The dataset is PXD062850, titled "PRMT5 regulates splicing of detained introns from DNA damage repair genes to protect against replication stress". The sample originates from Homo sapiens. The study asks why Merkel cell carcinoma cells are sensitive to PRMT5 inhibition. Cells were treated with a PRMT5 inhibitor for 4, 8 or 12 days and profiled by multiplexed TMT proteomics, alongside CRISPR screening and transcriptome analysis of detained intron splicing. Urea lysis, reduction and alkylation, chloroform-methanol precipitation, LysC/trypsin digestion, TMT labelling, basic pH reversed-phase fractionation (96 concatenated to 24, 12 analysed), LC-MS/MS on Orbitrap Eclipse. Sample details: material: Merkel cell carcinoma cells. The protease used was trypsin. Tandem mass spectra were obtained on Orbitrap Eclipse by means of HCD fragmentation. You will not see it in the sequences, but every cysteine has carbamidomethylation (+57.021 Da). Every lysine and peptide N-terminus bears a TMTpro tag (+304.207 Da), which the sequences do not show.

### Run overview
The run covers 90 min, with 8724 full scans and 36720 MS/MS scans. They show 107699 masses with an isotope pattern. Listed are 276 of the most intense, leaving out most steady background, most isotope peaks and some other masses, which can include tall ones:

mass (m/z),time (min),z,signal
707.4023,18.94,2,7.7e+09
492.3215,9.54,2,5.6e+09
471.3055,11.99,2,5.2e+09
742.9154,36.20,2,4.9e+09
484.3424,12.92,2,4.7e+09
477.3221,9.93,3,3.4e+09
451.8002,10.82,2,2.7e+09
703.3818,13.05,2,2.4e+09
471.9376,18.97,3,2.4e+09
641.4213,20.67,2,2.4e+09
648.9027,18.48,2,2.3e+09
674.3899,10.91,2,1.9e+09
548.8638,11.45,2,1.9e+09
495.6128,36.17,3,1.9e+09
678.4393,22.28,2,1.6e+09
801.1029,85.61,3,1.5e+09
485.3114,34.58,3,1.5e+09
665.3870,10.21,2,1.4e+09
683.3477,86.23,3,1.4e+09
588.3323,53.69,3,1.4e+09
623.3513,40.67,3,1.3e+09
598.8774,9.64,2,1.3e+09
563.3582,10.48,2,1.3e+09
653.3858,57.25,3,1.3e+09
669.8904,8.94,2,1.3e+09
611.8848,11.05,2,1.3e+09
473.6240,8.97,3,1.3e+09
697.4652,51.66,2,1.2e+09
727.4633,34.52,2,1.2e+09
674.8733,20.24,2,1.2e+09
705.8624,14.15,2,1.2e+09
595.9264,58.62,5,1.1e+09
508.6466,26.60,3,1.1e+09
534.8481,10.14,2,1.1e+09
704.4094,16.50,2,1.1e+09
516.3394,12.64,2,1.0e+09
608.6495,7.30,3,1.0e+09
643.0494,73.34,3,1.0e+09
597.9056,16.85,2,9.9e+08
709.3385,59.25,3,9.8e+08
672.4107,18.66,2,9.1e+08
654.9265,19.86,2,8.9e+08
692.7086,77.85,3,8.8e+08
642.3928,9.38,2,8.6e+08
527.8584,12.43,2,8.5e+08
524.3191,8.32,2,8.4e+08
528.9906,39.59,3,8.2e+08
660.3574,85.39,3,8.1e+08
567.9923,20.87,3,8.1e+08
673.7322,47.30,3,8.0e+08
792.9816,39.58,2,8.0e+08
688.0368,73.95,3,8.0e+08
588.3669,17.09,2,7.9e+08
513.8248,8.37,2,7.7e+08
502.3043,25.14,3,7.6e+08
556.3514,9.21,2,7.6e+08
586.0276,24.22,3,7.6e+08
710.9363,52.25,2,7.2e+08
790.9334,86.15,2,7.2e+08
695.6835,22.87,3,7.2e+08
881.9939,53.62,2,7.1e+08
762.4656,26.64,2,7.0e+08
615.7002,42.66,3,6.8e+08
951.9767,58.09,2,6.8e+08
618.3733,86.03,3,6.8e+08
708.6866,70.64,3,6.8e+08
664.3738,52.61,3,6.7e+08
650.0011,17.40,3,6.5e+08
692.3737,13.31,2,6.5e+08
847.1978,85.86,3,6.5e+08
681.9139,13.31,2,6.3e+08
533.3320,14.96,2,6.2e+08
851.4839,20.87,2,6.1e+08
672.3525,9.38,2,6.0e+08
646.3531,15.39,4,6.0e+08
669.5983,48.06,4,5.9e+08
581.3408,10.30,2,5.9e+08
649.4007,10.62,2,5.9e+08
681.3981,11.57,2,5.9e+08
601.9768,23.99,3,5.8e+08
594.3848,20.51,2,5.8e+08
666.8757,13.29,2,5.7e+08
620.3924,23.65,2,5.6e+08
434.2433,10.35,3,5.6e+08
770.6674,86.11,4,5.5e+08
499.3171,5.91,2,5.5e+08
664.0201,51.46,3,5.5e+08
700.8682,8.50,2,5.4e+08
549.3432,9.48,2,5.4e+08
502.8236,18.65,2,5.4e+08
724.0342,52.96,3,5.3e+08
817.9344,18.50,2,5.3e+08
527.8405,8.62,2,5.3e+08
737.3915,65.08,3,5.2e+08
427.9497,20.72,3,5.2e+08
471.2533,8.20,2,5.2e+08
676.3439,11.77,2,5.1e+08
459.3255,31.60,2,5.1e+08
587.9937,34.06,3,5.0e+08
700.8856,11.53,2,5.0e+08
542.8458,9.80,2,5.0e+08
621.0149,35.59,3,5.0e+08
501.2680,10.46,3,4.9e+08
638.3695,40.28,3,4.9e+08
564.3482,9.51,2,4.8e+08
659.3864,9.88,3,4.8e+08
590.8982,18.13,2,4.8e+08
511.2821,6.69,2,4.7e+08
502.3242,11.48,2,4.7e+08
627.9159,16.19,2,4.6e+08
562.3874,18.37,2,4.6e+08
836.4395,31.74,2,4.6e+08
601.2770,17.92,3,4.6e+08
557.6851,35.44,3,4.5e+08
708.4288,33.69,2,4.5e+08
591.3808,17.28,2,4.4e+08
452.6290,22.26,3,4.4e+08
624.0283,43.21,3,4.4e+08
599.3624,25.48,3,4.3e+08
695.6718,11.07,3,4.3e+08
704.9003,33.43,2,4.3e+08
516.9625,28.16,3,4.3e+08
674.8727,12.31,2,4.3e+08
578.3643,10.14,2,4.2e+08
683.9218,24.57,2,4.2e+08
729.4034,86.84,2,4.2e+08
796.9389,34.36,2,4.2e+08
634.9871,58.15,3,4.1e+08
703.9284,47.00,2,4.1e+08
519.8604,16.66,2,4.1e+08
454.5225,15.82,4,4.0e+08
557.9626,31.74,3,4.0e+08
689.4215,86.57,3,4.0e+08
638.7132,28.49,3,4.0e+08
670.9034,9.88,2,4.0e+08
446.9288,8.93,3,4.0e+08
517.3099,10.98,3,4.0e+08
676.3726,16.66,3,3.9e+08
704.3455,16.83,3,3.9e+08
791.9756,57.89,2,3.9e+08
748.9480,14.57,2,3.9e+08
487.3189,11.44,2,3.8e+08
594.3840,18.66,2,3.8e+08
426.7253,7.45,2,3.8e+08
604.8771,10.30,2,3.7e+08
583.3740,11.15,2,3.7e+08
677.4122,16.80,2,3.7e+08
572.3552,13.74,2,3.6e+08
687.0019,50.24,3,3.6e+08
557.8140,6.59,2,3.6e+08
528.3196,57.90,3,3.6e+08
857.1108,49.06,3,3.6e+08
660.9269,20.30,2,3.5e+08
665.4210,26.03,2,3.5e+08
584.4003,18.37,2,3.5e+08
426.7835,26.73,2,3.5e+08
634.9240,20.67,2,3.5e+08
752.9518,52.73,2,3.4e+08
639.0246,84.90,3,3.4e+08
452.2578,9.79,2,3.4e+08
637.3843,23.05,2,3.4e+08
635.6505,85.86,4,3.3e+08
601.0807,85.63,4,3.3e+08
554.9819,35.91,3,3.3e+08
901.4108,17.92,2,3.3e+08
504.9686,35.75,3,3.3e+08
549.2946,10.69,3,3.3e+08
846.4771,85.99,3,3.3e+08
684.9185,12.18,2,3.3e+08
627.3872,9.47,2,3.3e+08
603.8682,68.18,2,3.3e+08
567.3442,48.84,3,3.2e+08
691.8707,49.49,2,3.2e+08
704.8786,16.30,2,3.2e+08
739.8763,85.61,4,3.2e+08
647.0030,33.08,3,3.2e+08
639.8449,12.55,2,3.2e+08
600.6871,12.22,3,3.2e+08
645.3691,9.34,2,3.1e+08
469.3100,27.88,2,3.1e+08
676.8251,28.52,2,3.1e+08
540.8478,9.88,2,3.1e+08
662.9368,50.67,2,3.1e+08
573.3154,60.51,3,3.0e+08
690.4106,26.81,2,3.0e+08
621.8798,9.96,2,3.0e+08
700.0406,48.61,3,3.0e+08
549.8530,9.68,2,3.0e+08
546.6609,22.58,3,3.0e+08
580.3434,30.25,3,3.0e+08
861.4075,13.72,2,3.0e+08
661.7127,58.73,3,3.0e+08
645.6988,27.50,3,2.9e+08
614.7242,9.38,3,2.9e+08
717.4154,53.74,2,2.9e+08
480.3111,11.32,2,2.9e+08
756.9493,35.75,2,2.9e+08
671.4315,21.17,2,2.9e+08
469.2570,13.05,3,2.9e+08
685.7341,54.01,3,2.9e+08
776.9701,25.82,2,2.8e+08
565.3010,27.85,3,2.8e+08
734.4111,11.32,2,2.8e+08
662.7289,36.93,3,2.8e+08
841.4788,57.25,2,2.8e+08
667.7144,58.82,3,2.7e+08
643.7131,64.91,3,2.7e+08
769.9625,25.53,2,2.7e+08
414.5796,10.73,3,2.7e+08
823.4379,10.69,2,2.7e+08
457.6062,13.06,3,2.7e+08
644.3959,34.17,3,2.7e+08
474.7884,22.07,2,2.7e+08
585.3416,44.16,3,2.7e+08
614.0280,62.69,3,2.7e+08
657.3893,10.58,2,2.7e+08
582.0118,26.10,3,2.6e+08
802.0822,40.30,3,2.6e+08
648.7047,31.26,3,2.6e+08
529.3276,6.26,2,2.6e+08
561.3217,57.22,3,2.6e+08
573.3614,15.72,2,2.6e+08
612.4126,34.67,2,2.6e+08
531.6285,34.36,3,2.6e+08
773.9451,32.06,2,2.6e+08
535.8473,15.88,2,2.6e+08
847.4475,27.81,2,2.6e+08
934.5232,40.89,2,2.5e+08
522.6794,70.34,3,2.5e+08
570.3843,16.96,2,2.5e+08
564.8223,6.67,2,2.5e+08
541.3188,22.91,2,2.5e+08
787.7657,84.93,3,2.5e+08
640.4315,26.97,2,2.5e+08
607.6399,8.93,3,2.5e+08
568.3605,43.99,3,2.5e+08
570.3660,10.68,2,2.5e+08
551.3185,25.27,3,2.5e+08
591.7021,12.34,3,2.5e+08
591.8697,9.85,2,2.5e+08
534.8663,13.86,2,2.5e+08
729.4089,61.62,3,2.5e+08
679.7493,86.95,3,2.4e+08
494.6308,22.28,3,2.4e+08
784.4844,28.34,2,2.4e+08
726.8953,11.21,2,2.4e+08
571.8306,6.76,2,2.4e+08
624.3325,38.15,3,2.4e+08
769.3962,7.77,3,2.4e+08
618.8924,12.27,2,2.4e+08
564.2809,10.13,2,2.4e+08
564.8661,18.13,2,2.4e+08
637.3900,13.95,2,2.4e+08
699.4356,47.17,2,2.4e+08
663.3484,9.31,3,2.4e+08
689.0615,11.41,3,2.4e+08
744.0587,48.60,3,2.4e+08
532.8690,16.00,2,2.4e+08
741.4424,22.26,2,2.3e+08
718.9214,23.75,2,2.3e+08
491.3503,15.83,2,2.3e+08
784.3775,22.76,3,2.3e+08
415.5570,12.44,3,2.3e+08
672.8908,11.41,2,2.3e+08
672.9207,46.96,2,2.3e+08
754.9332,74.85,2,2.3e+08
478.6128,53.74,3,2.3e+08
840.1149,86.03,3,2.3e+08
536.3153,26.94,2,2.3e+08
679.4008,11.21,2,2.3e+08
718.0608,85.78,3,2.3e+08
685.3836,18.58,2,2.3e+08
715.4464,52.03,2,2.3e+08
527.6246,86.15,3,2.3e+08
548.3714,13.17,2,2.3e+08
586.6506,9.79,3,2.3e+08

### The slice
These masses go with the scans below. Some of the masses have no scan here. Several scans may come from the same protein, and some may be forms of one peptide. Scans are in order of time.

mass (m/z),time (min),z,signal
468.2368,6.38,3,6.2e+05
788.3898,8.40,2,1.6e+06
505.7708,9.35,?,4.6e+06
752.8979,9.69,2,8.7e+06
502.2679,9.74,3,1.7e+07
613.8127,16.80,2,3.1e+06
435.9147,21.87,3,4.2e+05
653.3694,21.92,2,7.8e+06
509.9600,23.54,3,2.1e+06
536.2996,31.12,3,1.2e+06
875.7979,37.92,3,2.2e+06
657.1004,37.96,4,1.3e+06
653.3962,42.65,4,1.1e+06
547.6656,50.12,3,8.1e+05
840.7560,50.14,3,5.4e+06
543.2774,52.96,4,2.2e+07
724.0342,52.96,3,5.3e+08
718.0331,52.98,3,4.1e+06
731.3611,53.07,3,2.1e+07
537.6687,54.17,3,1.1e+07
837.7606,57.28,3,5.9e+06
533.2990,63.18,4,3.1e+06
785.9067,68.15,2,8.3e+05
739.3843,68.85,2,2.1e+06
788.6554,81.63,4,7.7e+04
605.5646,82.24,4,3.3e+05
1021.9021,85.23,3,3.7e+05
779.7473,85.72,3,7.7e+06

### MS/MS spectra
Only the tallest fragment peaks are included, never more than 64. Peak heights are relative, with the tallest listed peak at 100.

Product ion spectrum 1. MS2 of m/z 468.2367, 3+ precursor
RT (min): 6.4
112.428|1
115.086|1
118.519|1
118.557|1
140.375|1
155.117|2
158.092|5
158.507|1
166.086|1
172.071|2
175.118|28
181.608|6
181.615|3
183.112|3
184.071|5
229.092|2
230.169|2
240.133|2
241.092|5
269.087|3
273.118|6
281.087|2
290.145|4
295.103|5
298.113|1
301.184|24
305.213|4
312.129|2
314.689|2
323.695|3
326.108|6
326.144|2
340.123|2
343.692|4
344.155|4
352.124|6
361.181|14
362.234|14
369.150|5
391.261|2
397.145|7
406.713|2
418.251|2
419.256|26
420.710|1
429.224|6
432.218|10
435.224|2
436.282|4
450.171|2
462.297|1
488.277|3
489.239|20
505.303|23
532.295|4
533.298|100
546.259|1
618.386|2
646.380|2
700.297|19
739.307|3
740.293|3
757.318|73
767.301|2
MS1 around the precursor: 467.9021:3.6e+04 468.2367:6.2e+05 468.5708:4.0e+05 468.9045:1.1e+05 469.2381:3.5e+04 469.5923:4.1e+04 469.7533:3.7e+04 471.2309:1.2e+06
Call: GGNIGD(-18.01)GGGAADR, 85%; alternatively something else, 15%
Source protein: Transitional endoplasmic reticulum ATPase (VCP, P55072)
Assigned peaks: 533.298 b3; 757.318 y9; 175.118 y1; 419.256 b2; 505.303 a3; 489.239 y5; 700.297 y8; 362.234 b1; 361.181 y3; 432.218 y4; 273.118 y2-NH3; 158.092 y1-NH3; 344.155 y3-NH3; 305.213 whole tag; 290.145 y2; 269.087 int. GD(-18.01)GG; 739.307 y9-H2O; 740.293 y9-NH3; 172.071 int. GN; 618.386 a4; 391.261 a2; 646.380 b4; 546.259 y6

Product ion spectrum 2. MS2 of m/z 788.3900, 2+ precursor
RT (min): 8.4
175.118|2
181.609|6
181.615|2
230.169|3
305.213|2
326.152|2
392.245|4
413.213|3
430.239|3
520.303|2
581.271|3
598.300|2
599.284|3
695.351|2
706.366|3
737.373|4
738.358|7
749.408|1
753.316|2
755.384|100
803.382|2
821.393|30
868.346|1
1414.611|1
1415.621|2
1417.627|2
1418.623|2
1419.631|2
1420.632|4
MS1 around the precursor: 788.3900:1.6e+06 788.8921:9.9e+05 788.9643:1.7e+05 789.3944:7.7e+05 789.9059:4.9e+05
Call: SGAGEDPPMPASR, 99%
Source protein: Transforming acidic coiled-coil-containing protein 3 (TACC3, Q9Y6A5)
Assigned peaks: 755.384 y7; 821.393 b6; 738.358 y7-NH3; 392.245 b1; 737.373 y7-H2O; 430.239 y4; 413.213 y4-NH3; 581.271 int. PPMPAS; 706.366 b5; 175.118 y1; 305.213 whole tag; 326.152 int. PPM; 520.303 b3; 803.382 b6-H2O

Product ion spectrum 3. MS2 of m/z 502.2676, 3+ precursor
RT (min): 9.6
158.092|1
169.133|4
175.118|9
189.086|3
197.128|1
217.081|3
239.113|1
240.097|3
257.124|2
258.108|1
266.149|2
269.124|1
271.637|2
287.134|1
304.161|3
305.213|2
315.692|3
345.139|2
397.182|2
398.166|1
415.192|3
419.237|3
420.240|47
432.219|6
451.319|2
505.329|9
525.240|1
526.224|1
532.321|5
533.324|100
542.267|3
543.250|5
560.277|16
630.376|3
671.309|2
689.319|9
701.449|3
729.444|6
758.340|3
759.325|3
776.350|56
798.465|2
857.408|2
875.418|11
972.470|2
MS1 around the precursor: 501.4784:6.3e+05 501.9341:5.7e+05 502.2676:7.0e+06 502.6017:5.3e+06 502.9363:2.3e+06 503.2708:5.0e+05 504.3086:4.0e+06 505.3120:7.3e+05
Call: DLPVSEQQER, 99%
Source protein: 26S proteasome non-ATPase regulatory subunit 13 (PSMD13, Q9UNM6)
Assigned peaks: 533.324 b2; 776.350 y6; 420.240 b1; 560.277 y4; 875.418 y7; 689.319 y5; 505.329 a2; 175.118 y1; 432.219 y3; 729.444 b4; 543.250 y4-NH3; 169.133 int. PV-CO; 240.097 int. EQ-H2O; 304.161 y2; 758.340 y6-H2O; 759.325 y6-NH3; 189.086 int. SE-CO; 701.449 a4; 415.192 y3-NH3; 630.376 b3; 217.081 int. SE; 542.267 y4-H2O; 671.309 y5-H2O; 798.465 b5-H2O; 972.470 y8; 857.408 y7-H2O; 271.637 y4-H2O²⁺; 257.124 int. QQ; 345.139 int. SEQ; 305.213 whole tag; 158.092 y1-NH3; 287.134 y2-NH3; 258.108 int. EQ; 197.128 int. PV

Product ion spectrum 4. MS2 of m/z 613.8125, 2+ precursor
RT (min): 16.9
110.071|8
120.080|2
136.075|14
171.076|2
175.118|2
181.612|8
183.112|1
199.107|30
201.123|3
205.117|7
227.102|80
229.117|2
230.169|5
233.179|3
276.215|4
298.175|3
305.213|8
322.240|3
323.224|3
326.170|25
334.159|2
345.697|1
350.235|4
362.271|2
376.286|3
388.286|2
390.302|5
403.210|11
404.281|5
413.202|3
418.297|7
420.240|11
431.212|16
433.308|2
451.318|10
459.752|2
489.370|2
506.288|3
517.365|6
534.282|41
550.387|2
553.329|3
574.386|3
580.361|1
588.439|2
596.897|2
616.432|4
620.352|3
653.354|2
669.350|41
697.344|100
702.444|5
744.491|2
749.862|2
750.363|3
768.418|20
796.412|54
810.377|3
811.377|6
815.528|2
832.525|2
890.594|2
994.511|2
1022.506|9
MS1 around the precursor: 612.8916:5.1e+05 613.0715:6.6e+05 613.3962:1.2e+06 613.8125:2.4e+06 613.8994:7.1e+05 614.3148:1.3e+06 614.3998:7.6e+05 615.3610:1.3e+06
Call: TFNEPESV, 95%
Source protein: Bromodomain and WD repeat-containing protein 1 (BRWD1, Q9NSI6)
Assigned peaks: 796.412 b4; 768.418 a4; 431.212 y4; 1022.506 b6; 305.213 whole tag; 205.117 y2; 553.329 b2; 413.202 y4-H2O; 120.080 immonium F; 334.159 y3; 994.511 a6

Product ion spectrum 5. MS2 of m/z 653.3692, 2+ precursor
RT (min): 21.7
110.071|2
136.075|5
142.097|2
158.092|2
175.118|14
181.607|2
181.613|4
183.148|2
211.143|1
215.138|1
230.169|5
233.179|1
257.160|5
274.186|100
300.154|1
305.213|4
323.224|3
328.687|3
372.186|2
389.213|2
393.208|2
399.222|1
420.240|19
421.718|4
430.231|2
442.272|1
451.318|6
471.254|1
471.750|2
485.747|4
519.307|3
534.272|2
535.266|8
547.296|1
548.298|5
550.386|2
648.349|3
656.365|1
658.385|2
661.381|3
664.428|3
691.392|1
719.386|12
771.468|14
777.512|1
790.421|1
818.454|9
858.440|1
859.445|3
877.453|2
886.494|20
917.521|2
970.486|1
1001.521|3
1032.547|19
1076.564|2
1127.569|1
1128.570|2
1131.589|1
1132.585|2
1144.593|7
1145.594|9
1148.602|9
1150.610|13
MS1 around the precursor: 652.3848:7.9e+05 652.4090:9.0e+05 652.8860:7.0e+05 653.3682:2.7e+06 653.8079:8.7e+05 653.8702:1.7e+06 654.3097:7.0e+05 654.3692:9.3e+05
Call: N(+0.98)DLAVVDVR, 99%
Source protein: Nucleolin (NCL, P19338)
Assigned peaks: 274.186 y2; 886.494 y8; 1032.547 b7; 420.240 b1; 175.118 y1; 771.468 y7; 719.386 b4; 818.454 b5; 535.266 b2; 257.160 y2-NH3; 305.213 whole tag; 648.349 b3; 917.521 b6; 158.092 y1-NH3; 389.213 y3; 372.186 y3-NH3; 658.385 y6; 399.222 int. DLAV; 691.392 a4; 300.154 int. DLA; 471.254 y4-NH3

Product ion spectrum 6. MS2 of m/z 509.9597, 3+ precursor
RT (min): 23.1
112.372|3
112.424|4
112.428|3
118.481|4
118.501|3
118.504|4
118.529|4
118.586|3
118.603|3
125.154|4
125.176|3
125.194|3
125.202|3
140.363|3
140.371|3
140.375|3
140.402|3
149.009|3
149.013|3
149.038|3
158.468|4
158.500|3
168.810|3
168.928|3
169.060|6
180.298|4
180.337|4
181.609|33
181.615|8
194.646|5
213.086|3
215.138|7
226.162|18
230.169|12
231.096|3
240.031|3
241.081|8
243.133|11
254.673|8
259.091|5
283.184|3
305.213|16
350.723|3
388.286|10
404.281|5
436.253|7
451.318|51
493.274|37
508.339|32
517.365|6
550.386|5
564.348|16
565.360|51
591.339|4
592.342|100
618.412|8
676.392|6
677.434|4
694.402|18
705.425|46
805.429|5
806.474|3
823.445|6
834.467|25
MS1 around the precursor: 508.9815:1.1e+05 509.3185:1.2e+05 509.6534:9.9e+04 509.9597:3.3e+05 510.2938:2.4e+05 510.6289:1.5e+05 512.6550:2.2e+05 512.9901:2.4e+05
Call: MGVLEEGGK, 99%
Source protein: G patch domain-containing protein 4 (GPATCH4, Q5T3I0)
Assigned peaks: 592.342 b3; 565.360 y3; 451.318 y1; 705.425 b4; 493.274 b2; 508.339 y2; 834.467 b5; 694.402 y4; 226.162 y1²⁺; 564.348 a3; 305.213 whole tag; 243.133 int. LE; 254.673 y2²⁺; 241.081 int. EE-H2O; 436.253 b1; 215.138 int. LE-CO; 823.445 y5; 676.392 y4-H2O; 805.429 y5-H2O; 259.091 int. EE; 677.434 a4; 283.184 y3²⁺; 806.474 a5; 231.096 int. EE-CO

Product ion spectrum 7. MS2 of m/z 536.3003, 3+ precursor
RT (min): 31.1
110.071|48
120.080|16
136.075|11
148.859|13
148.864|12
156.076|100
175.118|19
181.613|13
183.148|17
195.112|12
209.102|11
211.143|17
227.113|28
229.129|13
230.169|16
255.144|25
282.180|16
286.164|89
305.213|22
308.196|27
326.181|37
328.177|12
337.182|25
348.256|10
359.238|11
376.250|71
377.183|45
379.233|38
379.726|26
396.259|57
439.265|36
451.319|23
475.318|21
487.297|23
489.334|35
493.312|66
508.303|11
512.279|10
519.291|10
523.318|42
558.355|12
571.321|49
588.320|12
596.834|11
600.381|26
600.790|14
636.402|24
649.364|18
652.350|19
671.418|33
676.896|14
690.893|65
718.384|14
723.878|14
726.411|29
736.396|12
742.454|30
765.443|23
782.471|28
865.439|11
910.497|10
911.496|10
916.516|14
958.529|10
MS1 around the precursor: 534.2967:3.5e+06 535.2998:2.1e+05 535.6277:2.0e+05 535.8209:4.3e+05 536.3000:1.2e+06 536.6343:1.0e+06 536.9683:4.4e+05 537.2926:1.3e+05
Call: ALCSEAALQAIR, 99%
Source protein: Transitional endoplasmic reticulum ATPase (VCP, P55072)
Assigned peaks: 376.250 b1; 489.334 b2; 671.418 y6; 742.454 y7; 600.381 y5; 487.297 y4; 305.213 whole tag; 175.118 y1; 649.364 b3; 718.384 b4-H2O; 736.396 b4; 865.439 b5; 359.238 y3; 958.529 y9; 348.256 a1

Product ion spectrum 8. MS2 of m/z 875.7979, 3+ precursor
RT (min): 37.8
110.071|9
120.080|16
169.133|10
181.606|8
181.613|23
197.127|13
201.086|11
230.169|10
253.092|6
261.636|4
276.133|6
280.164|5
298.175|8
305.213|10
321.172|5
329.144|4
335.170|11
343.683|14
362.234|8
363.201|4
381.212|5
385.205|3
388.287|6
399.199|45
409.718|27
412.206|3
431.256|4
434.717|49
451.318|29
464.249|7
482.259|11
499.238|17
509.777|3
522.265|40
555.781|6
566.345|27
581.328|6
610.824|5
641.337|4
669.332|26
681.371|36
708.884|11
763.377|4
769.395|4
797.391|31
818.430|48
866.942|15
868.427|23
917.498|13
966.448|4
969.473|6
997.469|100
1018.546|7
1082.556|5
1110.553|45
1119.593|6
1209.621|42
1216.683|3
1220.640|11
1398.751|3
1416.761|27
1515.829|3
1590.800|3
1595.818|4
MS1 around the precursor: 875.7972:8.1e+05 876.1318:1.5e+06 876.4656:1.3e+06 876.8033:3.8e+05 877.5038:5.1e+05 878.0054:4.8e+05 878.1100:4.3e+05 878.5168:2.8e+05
Call: GCFQAEIVPVTTTVHDDK, 99%
Source protein: 3-ketoacyl-CoA thiolase, peroxisomal (ACAA1, P09110)
Assigned peaks: 997.469 b6; 818.430 y4; 1110.553 b7; 1209.621 b8; 522.265 b2; 681.371 y3; 797.391 b4; 451.318 y1; 409.718 y4²⁺; 566.345 y2; 1416.761 y10; 669.332 b3; 868.427 b5; 120.080 immonium F; 197.127 int. VP; 917.498 y5; 201.086 int. AE; 708.884 y10²⁺; 1220.640 y8; 305.213 whole tag; 169.133 int. VP-CO; 110.071 immonium H; 298.175 int. PVT; 362.234 b1; 1018.546 y6; 253.092 int. HD; 1119.593 y7; 276.133 int. FQ; 969.473 a6; 280.164 int. PVT-H2O; 610.824 y8²⁺; 1082.556 a7; 641.337 a3; 769.395 a4; 329.144 int. QAE; 1590.800 b12-NH3; 1515.829 y11; 509.777 y6²⁺; 1398.751 y10-H2O

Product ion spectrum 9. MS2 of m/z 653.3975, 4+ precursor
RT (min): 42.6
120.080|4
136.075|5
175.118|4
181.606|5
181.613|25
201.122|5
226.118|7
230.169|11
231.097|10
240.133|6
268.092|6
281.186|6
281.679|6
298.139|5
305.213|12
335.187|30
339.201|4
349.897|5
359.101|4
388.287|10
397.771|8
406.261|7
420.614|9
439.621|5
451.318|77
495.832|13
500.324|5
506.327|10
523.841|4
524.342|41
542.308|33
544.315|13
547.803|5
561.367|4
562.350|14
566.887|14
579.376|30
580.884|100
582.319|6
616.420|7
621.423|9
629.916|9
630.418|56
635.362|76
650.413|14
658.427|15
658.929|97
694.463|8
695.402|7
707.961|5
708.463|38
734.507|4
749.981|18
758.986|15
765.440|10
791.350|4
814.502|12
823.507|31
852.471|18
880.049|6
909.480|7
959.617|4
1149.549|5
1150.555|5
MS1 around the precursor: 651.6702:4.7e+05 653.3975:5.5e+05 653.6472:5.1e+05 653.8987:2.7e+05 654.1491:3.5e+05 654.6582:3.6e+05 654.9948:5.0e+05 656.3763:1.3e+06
Call: GKPVGLVGVTELSDAQK, 99%
Source protein: SURP and G-patch domain-containing protein 1 (SUGP1, Q8IWZ8)
Assigned peaks: 580.884 b6²⁺; 658.929 b8²⁺; 451.318 y1; 630.418 b7²⁺; 524.342 b5²⁺; 708.463 b9²⁺; 823.507 b11²⁺; 579.376 y2; 852.471 y5; 749.981 b10-H2O²⁺; 758.986 b10²⁺; 650.413 y3; 562.350 y2-NH3; 495.832 b4²⁺; 814.502 b11-H2O²⁺; 305.213 whole tag; 765.440 y4; 231.097 int. TE; 397.771 b2²⁺; 281.679 y2-NH3²⁺; 880.049 b12²⁺; 201.122 int. VT; 547.803 y7²⁺; 561.367 y2-H2O

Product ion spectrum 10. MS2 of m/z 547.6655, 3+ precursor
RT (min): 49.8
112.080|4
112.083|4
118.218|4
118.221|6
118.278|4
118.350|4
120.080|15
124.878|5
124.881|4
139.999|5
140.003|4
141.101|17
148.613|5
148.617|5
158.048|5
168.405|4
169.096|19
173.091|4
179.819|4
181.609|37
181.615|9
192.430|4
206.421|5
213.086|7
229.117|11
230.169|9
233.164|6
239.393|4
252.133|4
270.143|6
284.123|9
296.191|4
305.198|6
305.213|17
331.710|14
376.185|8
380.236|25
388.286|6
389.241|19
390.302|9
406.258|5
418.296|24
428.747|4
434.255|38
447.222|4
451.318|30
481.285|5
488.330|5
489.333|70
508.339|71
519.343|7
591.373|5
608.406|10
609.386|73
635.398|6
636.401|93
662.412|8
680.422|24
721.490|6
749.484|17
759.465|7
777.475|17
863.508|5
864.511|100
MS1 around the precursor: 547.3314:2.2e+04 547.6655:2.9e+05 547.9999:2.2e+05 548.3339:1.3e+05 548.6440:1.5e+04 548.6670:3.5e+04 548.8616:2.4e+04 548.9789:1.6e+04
Call: LAFIDPATGK, 99%
Source protein: Bromodomain and WD repeat-containing protein 1 (BRWD1, Q9NSI6)
Assigned peaks: 864.511 b5; 636.401 b3; 609.386 y3; 508.339 y2; 489.333 b2; 451.318 y1; 380.236 y5-H2O²⁺; 418.296 b1; 680.422 y4; 169.096 int. PA; 389.241 y5²⁺; 305.213 whole tag; 749.484 b4; 777.475 y5; 141.101 int. PA-CO; 120.080 immonium F; 331.710 y4-H2O²⁺; 229.117 int. ID; 608.406 a3; 284.123 int. DPA; 390.302 a1; 662.412 y4-H2O; 376.185 int. FID; 759.465 y5-H2O; 213.086 int. DP; 270.143 int. PAT; 721.490 a4; 305.198 y3²⁺; 591.373 y3-H2O; 296.191 y3-H2O²⁺; 173.091 int. AT; 252.133 int. PAT-H2O; 447.222 int. AFID

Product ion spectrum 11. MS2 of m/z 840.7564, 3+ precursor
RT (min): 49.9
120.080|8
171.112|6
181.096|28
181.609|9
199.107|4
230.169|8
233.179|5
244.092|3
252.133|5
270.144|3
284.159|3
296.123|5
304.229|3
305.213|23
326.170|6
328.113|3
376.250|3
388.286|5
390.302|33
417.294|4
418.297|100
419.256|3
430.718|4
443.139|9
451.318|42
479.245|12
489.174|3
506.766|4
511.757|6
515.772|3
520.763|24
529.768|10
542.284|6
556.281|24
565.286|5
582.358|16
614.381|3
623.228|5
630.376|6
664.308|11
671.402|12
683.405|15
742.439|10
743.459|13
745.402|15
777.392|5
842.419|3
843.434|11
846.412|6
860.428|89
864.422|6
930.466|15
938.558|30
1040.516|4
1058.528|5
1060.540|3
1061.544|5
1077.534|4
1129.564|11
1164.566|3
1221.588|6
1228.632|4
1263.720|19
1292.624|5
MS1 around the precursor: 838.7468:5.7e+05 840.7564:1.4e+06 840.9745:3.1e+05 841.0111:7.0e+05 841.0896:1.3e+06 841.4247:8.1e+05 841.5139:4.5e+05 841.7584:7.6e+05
Call: LPDDDPTAVAGSFSCTMK, 99%
Source protein: Coatomer subunit gamma-2 (COPG2, Q9UBF2)
Assigned peaks: 418.297 b1; 860.428 b5; 451.318 y1; 390.302 a1; 181.096 int. PT-H2O; 305.213 whole tag; 582.358 y2; 745.402 b4; 930.466 y5; 683.405 y3; 1129.564 b8; 843.434 y4; 443.139 int. PDDD; 120.080 immonium F; 630.376 b3; 1221.588 y8; 171.112 int. AV; 1292.624 y9; 252.133 int. PTA-H2O; 1058.528 b7; 1040.516 b7-H2O; 1077.534 y6; 199.107 int. PT; 1228.632 b9; 842.419 b5-H2O; 270.144 int. PTA; 1164.566 y7; 328.113 int. PDD

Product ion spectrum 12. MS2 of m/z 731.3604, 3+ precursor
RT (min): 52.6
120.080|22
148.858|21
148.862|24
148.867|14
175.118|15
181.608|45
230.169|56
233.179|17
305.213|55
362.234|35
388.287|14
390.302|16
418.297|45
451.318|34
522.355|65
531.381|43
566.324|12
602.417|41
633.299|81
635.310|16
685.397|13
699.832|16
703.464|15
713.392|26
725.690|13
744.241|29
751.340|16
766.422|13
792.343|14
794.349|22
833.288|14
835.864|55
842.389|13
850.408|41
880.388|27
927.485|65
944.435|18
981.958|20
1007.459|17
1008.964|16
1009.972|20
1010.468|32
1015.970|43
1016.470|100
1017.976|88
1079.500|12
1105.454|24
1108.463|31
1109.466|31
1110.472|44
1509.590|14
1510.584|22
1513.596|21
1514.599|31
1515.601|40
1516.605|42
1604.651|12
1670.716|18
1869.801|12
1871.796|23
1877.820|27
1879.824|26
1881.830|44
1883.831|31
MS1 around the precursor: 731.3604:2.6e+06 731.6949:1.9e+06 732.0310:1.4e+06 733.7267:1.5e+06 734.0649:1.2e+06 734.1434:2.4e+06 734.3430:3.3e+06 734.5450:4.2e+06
Call: GFGFVDFNSEEDAK and a sodium ion in place of a proton (+21.982 Da), position not fixed by the fragments, 90%
Source protein: Nucleolin (NCL, P19338)
Assigned peaks: 633.299 y8²⁺; 927.485 b6; 522.355 y2; 305.213 whole tag; 362.234 b1; 451.318 y1; 713.392 b4; 120.080 immonium F; 1670.716 b12; 685.397 a4; 842.389 y12²⁺; 725.690 precursor-NH3³⁺; 766.422 y4; 566.324 b3

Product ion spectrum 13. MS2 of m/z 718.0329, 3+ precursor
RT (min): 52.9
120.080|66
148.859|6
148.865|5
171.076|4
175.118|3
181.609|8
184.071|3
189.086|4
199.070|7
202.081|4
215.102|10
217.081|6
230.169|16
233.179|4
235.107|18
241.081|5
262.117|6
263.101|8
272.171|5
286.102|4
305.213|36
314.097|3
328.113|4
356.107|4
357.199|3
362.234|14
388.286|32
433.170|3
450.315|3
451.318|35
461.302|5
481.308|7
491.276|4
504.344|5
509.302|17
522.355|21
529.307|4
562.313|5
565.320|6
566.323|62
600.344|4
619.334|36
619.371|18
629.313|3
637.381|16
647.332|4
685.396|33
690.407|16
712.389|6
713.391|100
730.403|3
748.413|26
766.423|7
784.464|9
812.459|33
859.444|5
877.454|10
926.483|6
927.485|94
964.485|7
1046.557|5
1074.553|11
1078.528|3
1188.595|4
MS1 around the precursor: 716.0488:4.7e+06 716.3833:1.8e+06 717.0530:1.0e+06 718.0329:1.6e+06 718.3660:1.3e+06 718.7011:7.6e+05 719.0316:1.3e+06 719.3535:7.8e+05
Call: no reliable match

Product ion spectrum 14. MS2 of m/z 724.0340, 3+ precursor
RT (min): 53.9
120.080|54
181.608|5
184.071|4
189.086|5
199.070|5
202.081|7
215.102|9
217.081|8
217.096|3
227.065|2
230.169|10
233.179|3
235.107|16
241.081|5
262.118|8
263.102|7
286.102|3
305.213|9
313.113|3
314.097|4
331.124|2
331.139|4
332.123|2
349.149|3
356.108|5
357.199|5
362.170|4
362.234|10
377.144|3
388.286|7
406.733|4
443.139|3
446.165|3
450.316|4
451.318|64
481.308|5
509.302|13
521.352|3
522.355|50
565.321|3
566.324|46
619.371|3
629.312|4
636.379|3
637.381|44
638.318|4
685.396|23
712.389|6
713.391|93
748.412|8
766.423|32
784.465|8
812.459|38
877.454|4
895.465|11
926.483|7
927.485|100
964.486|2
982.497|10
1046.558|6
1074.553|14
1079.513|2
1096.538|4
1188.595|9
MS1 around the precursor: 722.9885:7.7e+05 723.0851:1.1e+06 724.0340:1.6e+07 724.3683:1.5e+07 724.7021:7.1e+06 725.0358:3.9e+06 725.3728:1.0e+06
Relative to scan 12, the neutral mass is about 21.98 Da lighter. The peaks in common include scan 12's b1, b3, b4, b6, y1, y2 and y4.
Call: GFGFVDFNSEEDAK, 99%
Source protein: Nucleolin (NCL, P19338)
Assigned peaks: 927.485 b6; 713.391 b4; 451.318 y1; 120.080 immonium F; 522.355 y2; 566.324 b3; 637.381 y3; 812.459 b5; 766.423 y4; 685.396 a4; 235.107 int. DF-CO; 1074.553 b7; 509.302 b2; 895.465 y5; 362.234 b1; 982.497 y6; 215.102 int. VD; 1188.595 b8; 305.213 whole tag; 262.118 int. FN; 748.412 y4-H2O; 217.081 int. SE; 784.465 a5; 263.102 int. DF; 202.081 int. NS; 1046.558 a7; 189.086 int. SE-CO; 481.308 a2; 199.070 int. SE-H2O; 877.454 y5-H2O; 331.139 int. FNS-H2O; 362.170 int. FVD; 1096.538 y7; 184.071 int. NS-H2O; 377.144 int. DFN; 619.371 y3-H2O; 349.149 int. FNS; 313.113 int. NSE-H2O; 964.486 y6-H2O; 1079.513 y7-NH3; 331.124 int. NSE

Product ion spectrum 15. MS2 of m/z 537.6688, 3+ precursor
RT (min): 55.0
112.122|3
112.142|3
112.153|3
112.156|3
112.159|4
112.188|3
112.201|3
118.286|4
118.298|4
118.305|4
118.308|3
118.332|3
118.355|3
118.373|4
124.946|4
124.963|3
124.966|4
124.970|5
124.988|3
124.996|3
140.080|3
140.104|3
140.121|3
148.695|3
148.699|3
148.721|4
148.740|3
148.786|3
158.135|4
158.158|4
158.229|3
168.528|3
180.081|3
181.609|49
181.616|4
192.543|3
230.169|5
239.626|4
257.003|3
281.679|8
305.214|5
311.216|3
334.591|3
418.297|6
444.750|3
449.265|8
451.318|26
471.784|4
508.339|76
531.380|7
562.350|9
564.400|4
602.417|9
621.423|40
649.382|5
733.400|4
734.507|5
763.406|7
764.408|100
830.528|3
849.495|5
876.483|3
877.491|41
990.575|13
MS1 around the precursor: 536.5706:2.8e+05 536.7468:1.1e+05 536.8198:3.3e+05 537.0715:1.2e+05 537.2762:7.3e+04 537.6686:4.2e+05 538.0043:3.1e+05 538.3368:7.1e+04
Call: SGLSDIILGK, 99%
Source protein: Epidermal growth factor receptor substrate 15-like 1 (EPS15L1, Q9UBC2)
Assigned peaks: 764.408 b5; 508.339 y2; 877.491 b6; 621.423 y3; 451.318 y1; 990.575 b7; 562.350 b3; 449.265 b2; 649.382 b4; 849.495 a6; 305.214 whole tag; 734.507 y4; 311.216 y3²⁺

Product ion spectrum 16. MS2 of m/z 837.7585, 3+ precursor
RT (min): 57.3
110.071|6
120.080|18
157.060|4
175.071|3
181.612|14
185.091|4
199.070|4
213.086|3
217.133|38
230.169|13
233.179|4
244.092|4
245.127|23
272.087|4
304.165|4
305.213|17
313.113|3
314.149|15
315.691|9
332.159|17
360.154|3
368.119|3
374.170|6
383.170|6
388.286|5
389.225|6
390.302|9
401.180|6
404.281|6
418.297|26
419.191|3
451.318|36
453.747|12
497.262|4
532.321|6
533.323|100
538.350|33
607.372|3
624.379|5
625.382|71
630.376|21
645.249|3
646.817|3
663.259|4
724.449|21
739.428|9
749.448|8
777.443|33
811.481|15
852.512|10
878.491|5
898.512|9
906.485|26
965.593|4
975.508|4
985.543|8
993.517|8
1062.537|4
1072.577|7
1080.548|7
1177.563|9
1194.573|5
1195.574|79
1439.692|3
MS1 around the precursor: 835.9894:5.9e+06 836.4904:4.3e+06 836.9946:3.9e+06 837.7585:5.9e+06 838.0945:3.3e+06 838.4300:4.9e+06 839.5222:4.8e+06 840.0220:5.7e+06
Call: LDPFESSDPFSSSSVSSK, 99%
Source protein: Epidermal growth factor receptor substrate 15-like 1 (EPS15L1, Q9UBC2)
Assigned peaks: 533.323 b2; 1195.574 b8; 625.382 y3; 217.133 int. PF-CO; 451.318 y1; 777.443 b4; 538.350 y2; 906.485 b5; 418.297 b1; 245.127 int. PF; 724.449 y4; 630.376 b3; 120.080 immonium F; 305.213 whole tag; 332.159 int. PFS; 811.481 y5; 314.149 int. PFS-H2O; 1177.563 b8-H2O; 898.512 y6; 390.302 a1; 993.517 b6; 985.543 y7; 749.448 a4; 1072.577 y8; 1080.548 b7; 374.170 int. PFE; 878.491 a5; 1062.537 b7-H2O; 663.259 int. PFESSD; 157.060 int. SS-H2O; 975.508 b6-H2O; 185.091 int. DP-CO; 213.086 int. DP; 419.191 int. PFSS; 360.154 int. DPF; 175.071 int. SS; 607.372 y3-H2O; 1439.692 b10

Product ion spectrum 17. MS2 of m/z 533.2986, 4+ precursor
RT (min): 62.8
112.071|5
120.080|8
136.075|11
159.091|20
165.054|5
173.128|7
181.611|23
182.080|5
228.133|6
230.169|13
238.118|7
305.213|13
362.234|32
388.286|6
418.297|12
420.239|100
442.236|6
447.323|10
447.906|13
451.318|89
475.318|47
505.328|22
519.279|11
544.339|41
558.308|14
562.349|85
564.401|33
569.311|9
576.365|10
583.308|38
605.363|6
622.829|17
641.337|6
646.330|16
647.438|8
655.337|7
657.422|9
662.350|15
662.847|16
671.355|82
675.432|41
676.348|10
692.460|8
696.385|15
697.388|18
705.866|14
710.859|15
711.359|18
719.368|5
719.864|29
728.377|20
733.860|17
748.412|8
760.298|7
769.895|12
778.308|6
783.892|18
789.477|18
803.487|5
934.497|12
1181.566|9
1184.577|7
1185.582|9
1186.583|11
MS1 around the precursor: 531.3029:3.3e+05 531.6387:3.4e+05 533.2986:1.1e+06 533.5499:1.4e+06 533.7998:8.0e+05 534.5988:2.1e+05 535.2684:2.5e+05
Call: not identified

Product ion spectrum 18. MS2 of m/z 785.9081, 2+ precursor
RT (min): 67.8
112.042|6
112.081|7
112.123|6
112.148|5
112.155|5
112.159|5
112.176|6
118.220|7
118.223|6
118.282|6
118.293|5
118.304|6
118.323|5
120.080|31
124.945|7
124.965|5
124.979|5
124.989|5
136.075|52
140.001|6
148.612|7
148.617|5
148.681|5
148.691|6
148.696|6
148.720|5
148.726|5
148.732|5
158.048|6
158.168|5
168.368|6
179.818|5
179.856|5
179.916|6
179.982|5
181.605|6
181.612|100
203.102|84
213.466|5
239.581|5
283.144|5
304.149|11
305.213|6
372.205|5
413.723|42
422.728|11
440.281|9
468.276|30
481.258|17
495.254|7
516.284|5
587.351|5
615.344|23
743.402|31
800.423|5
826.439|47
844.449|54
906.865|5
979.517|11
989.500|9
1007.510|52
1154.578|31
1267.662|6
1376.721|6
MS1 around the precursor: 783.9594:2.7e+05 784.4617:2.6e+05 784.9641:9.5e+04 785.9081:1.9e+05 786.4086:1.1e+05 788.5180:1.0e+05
Call: YFQTYFLTPS, 99%
Source protein: Guanine nucleotide-binding protein-like 1 (GNL1, P36915)
Assigned peaks: 203.102 y2; 844.449 b4; 1007.510 b5; 136.075 immonium Y; 826.439 b4-H2O; 120.080 immonium F; 1154.578 b6; 743.402 b3; 468.276 b1; 615.344 b2; 304.149 y3; 979.517 a5; 440.281 a1; 989.500 b5-H2O; 1267.662 b7; 305.213 whole tag; 587.351 a2

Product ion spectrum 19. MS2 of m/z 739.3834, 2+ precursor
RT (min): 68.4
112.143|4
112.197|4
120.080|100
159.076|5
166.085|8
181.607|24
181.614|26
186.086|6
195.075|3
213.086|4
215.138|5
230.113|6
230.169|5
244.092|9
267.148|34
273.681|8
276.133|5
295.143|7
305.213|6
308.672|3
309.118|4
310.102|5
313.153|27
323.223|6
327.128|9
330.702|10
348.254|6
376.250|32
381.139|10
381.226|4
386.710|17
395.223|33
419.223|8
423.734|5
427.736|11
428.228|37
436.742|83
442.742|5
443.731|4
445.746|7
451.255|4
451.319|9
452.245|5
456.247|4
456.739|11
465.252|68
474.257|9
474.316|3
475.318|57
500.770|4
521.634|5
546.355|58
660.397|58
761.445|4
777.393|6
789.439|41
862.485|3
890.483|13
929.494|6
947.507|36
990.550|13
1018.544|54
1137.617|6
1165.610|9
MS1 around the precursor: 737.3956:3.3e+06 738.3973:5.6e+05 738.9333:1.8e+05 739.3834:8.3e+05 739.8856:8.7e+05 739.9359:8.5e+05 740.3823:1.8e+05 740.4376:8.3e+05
Call: AVANETGAFFF, 99%
Source protein: Transitional endoplasmic reticulum ATPase (VCP, P55072)
Assigned peaks: 120.080 immonium F; 660.397 b4; 546.355 b3; 475.318 b2; 1018.544 b8; 789.439 b5; 947.507 b7; 376.250 b1; 313.153 y2; 890.483 b6; 990.550 a8; 244.092 int. NE; 1165.610 b9; 166.085 y1; 295.143 y2-H2O; 929.494 b7-H2O; 348.254 a1; 230.113 int. TGA; 1137.617 a9; 186.086 int. AN; 305.213 whole tag; 159.076 int. TG; 276.133 int. GAF; 761.445 a5

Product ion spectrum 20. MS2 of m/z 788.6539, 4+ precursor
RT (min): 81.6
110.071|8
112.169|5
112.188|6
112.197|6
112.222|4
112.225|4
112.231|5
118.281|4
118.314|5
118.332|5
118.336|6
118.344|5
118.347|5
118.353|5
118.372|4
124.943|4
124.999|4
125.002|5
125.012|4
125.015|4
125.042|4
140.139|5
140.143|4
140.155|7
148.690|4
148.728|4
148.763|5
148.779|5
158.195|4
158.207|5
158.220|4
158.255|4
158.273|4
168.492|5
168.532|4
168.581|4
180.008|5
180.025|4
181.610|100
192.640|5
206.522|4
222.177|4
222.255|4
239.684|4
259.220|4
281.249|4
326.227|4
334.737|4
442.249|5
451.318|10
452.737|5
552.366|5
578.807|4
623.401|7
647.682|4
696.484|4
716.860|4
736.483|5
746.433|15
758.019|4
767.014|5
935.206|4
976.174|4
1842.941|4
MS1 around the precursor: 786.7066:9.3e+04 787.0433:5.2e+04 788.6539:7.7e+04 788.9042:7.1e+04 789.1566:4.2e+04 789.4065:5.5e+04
Call: EAGLAHLCEFIEDCEHTVLATK, 90%
Source protein: Coatomer subunit gamma-2 (COPG2, Q9UBF2)
Assigned peaks: 746.433 b5; 451.318 y1; 110.071 immonium H; 623.401 y3; 442.249 b6²⁺; 736.483 y4; 552.366 y2; 716.860 b10²⁺; 578.807 b8²⁺

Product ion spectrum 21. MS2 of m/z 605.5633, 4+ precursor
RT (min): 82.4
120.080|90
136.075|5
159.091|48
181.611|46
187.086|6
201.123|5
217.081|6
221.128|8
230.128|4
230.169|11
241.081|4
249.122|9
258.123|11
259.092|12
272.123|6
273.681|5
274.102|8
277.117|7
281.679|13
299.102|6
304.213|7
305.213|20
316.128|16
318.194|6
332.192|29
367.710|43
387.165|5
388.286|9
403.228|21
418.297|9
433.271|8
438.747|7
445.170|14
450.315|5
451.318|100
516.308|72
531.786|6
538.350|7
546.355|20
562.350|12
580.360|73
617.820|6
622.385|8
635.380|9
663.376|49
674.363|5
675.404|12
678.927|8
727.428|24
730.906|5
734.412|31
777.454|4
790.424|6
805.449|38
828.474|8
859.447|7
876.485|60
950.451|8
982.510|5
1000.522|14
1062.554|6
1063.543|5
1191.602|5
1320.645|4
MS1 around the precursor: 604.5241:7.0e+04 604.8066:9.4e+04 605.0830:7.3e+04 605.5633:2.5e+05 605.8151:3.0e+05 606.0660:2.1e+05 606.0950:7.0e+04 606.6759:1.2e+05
Call: PNFAAAWEEVGDTFEK, 99%
Source protein: Coatomer subunit gamma-2 (COPG2, Q9UBF2)
Assigned peaks: 451.318 y1; 120.080 immonium F; 580.360 y2; 516.308 b2; 876.485 b6; 663.376 b3; 159.091 immonium W; 805.449 b5; 734.412 b4; 727.428 y3; 305.213 whole tag; 316.128 int. WE; 1000.522 y6; 445.170 int. WEE; 281.679 y2-H2O²⁺; 562.350 y2-H2O; 259.092 int. EE; 258.123 int. AW; 249.122 int. TF; 635.380 a3; 221.128 int. TF-CO; 274.102 int. GDT; 828.474 y4; 277.117 int. FE; 217.081 int. DT; 272.123 int. VGD; 387.165 int. AWE; 982.510 y6-H2O; 1191.602 b8; 777.454 a5; 230.128 int. AW-CO; 1320.645 b9; 241.081 int. EE-H2O

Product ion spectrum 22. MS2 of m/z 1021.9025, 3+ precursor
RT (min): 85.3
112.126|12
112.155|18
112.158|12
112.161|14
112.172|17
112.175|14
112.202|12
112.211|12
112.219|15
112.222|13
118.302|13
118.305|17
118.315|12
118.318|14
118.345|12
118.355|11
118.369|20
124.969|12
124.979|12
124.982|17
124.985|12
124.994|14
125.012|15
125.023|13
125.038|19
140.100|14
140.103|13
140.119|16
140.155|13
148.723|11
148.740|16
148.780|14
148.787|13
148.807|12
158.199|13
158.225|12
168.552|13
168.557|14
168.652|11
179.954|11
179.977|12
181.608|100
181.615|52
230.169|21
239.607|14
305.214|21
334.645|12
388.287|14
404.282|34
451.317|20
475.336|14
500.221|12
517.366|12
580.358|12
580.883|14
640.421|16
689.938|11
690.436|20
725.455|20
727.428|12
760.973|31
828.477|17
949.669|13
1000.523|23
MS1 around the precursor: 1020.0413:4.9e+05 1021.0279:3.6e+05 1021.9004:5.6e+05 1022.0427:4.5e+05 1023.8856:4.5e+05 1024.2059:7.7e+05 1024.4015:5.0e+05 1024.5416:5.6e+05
Relative to scan 21, the neutral mass is about 644.46 Da heavier. Shared peaks include scan 21's y1, y2, y3, y4 and y6.
Call: VLKPNFAAAWEEVGDTFEK, 99%
Source protein: Coatomer subunit gamma-2 (COPG2, Q9UBF2)
Assigned peaks: 404.282 b1; 760.973 b9²⁺; 1000.523 y6; 305.214 whole tag; 725.455 b8²⁺; 451.317 y1; 828.477 y4; 475.336 b3²⁺; 580.883 b5²⁺; 949.669 b3; 727.428 y3; 580.358 y2; 517.366 b2; 689.938 b7²⁺

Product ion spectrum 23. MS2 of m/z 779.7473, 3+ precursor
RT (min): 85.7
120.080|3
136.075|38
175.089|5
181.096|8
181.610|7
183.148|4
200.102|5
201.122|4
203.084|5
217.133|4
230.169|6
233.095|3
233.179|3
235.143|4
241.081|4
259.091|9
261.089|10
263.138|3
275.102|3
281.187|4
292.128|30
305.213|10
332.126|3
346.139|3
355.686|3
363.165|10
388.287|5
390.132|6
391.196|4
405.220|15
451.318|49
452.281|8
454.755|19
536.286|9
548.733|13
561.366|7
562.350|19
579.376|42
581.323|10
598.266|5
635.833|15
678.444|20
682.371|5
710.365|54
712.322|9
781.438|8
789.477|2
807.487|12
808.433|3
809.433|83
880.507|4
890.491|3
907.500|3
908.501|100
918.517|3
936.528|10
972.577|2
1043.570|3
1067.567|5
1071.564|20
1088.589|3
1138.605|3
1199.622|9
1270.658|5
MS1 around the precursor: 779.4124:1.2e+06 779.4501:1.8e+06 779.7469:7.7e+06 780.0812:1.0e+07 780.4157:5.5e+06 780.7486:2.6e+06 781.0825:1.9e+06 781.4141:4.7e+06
Call: FEEVVYQAMEEVQK, 99%
Source protein: Transforming acidic coiled-coil-containing protein 3 (TACC3, Q9Y6A5)
Assigned peaks: 908.501 b5; 809.433 b4; 710.365 b3; 451.318 y1; 579.376 y2; 136.075 immonium Y; 292.128 int. YQ; 678.444 y3; 1071.564 b6; 562.350 y2-NH3; 807.487 y4; 936.528 y5; 363.165 int. YQA; 581.323 b2; 305.213 whole tag; 261.089 int. ME; 1199.622 b7; 259.091 int. EE; 452.281 b1; 781.438 a4; 561.366 y2-H2O; 390.132 int. MEE; 1270.658 b8; 1067.567 y6; 175.089 int. AM-CO; 200.102 int. QA; 682.371 a3; 203.084 int. AM; 241.081 int. EE-H2O; 880.507 a5; 235.143 int. VY-CO; 391.196 int. VYQ; 332.126 int. AME; 233.095 int. ME-CO; 120.080 immonium F; 1138.605 y7; 263.138 int. VY; 1043.570 a6; 918.517 y5-H2O; 890.491 b5-H2O; 789.477 y4-H2O

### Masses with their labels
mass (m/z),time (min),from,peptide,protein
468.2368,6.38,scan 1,GGNIGD(-18.01)GGGAADR,VCP
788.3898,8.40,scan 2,SGAGEDPPMPASR,TACC3
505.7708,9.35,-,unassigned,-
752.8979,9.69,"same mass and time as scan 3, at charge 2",DLPVSEQQER,PSMD13
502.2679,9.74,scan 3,DLPVSEQQER,PSMD13
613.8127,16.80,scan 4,TFNEPESV,BRWD1
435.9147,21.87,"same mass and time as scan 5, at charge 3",N(+0.98)DLAVVDVR,NCL
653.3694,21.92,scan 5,N(+0.98)DLAVVDVR,NCL
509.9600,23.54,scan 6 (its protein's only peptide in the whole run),MGVLEEGGK,GPATCH4 (rests on one peptide)
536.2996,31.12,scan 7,ALCSEAALQAIR,VCP
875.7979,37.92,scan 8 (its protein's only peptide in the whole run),GCFQAEIVPVTTTVHDDK,ACAA1 (rests on one peptide)
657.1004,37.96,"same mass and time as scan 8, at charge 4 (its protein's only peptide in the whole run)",GCFQAEIVPVTTTVHDDK,ACAA1 (rests on one peptide)
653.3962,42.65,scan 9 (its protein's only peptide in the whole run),GKPVGLVGVTELSDAQK,SUGP1 (rests on one peptide)
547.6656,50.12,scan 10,LAFIDPATGK,BRWD1
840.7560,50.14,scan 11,LPDDDPTAVAGSFSCTMK,COPG2
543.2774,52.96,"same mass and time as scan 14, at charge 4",GFGFVDFNSEEDAK,NCL
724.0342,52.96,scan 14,GFGFVDFNSEEDAK,NCL
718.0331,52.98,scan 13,unassigned,-
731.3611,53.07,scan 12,GFGFVDFNSEEDAK + a sodium ion in place of a proton (+21.982 Da) (site open),NCL
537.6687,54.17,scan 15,SGLSDIILGK,EPS15L1
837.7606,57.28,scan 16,LDPFESSDPFSSSSVSSK,EPS15L1
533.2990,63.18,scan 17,unassigned,-
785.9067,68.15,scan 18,YFQTYFLTPS,GNL1
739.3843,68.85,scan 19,AVANETGAFFF,VCP
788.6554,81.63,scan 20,EAGLAHLCEFIEDCEHTVLATK,COPG2
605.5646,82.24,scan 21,PNFAAAWEEVGDTFEK,COPG2
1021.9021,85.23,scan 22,VLKPNFAAAWEEVGDTFEK,COPG2
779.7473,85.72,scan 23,FEEVVYQAMEEVQK,TACC3

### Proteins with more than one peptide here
- Scans 1, 7 and 19: 3 peptides of Transitional endoplasmic reticulum ATPase (VCP, P55072). These scans cover residues 257-267, 413-424 and 587-599 of its 806 residues.
- Scans 2 and 23: 2 peptides of Transforming acidic coiled-coil-containing protein 3 (TACC3, Q9Y6A5). These scans cover residues 388-400 and 679-692 of its 838 residues.
- Scans 4 and 10: 2 peptides of Bromodomain and WD repeat-containing protein 1 (BRWD1, Q9NSI6). These scans cover residues 1024-1033 and 1238-1245 of its 2320 residues.
- Scans 5, 12 and 14: 2 peptides of Nucleolin (NCL, P19338). These scans cover residues 334-342 and 611-624 of its 710 residues.
- Scans 11, 20, 21 and 22: 4 peptides of Coatomer subunit gamma-2 (COPG2, Q9UBF2). These scans cover residues 433-454, 709-726 and 764-782 of its 871 residues.
- Scans 15 and 16: 2 peptides of Epidermal growth factor receptor substrate 15-like 1 (EPS15L1, Q9UBC2). These scans cover residues 46-55 and 702-719 of its 864 residues.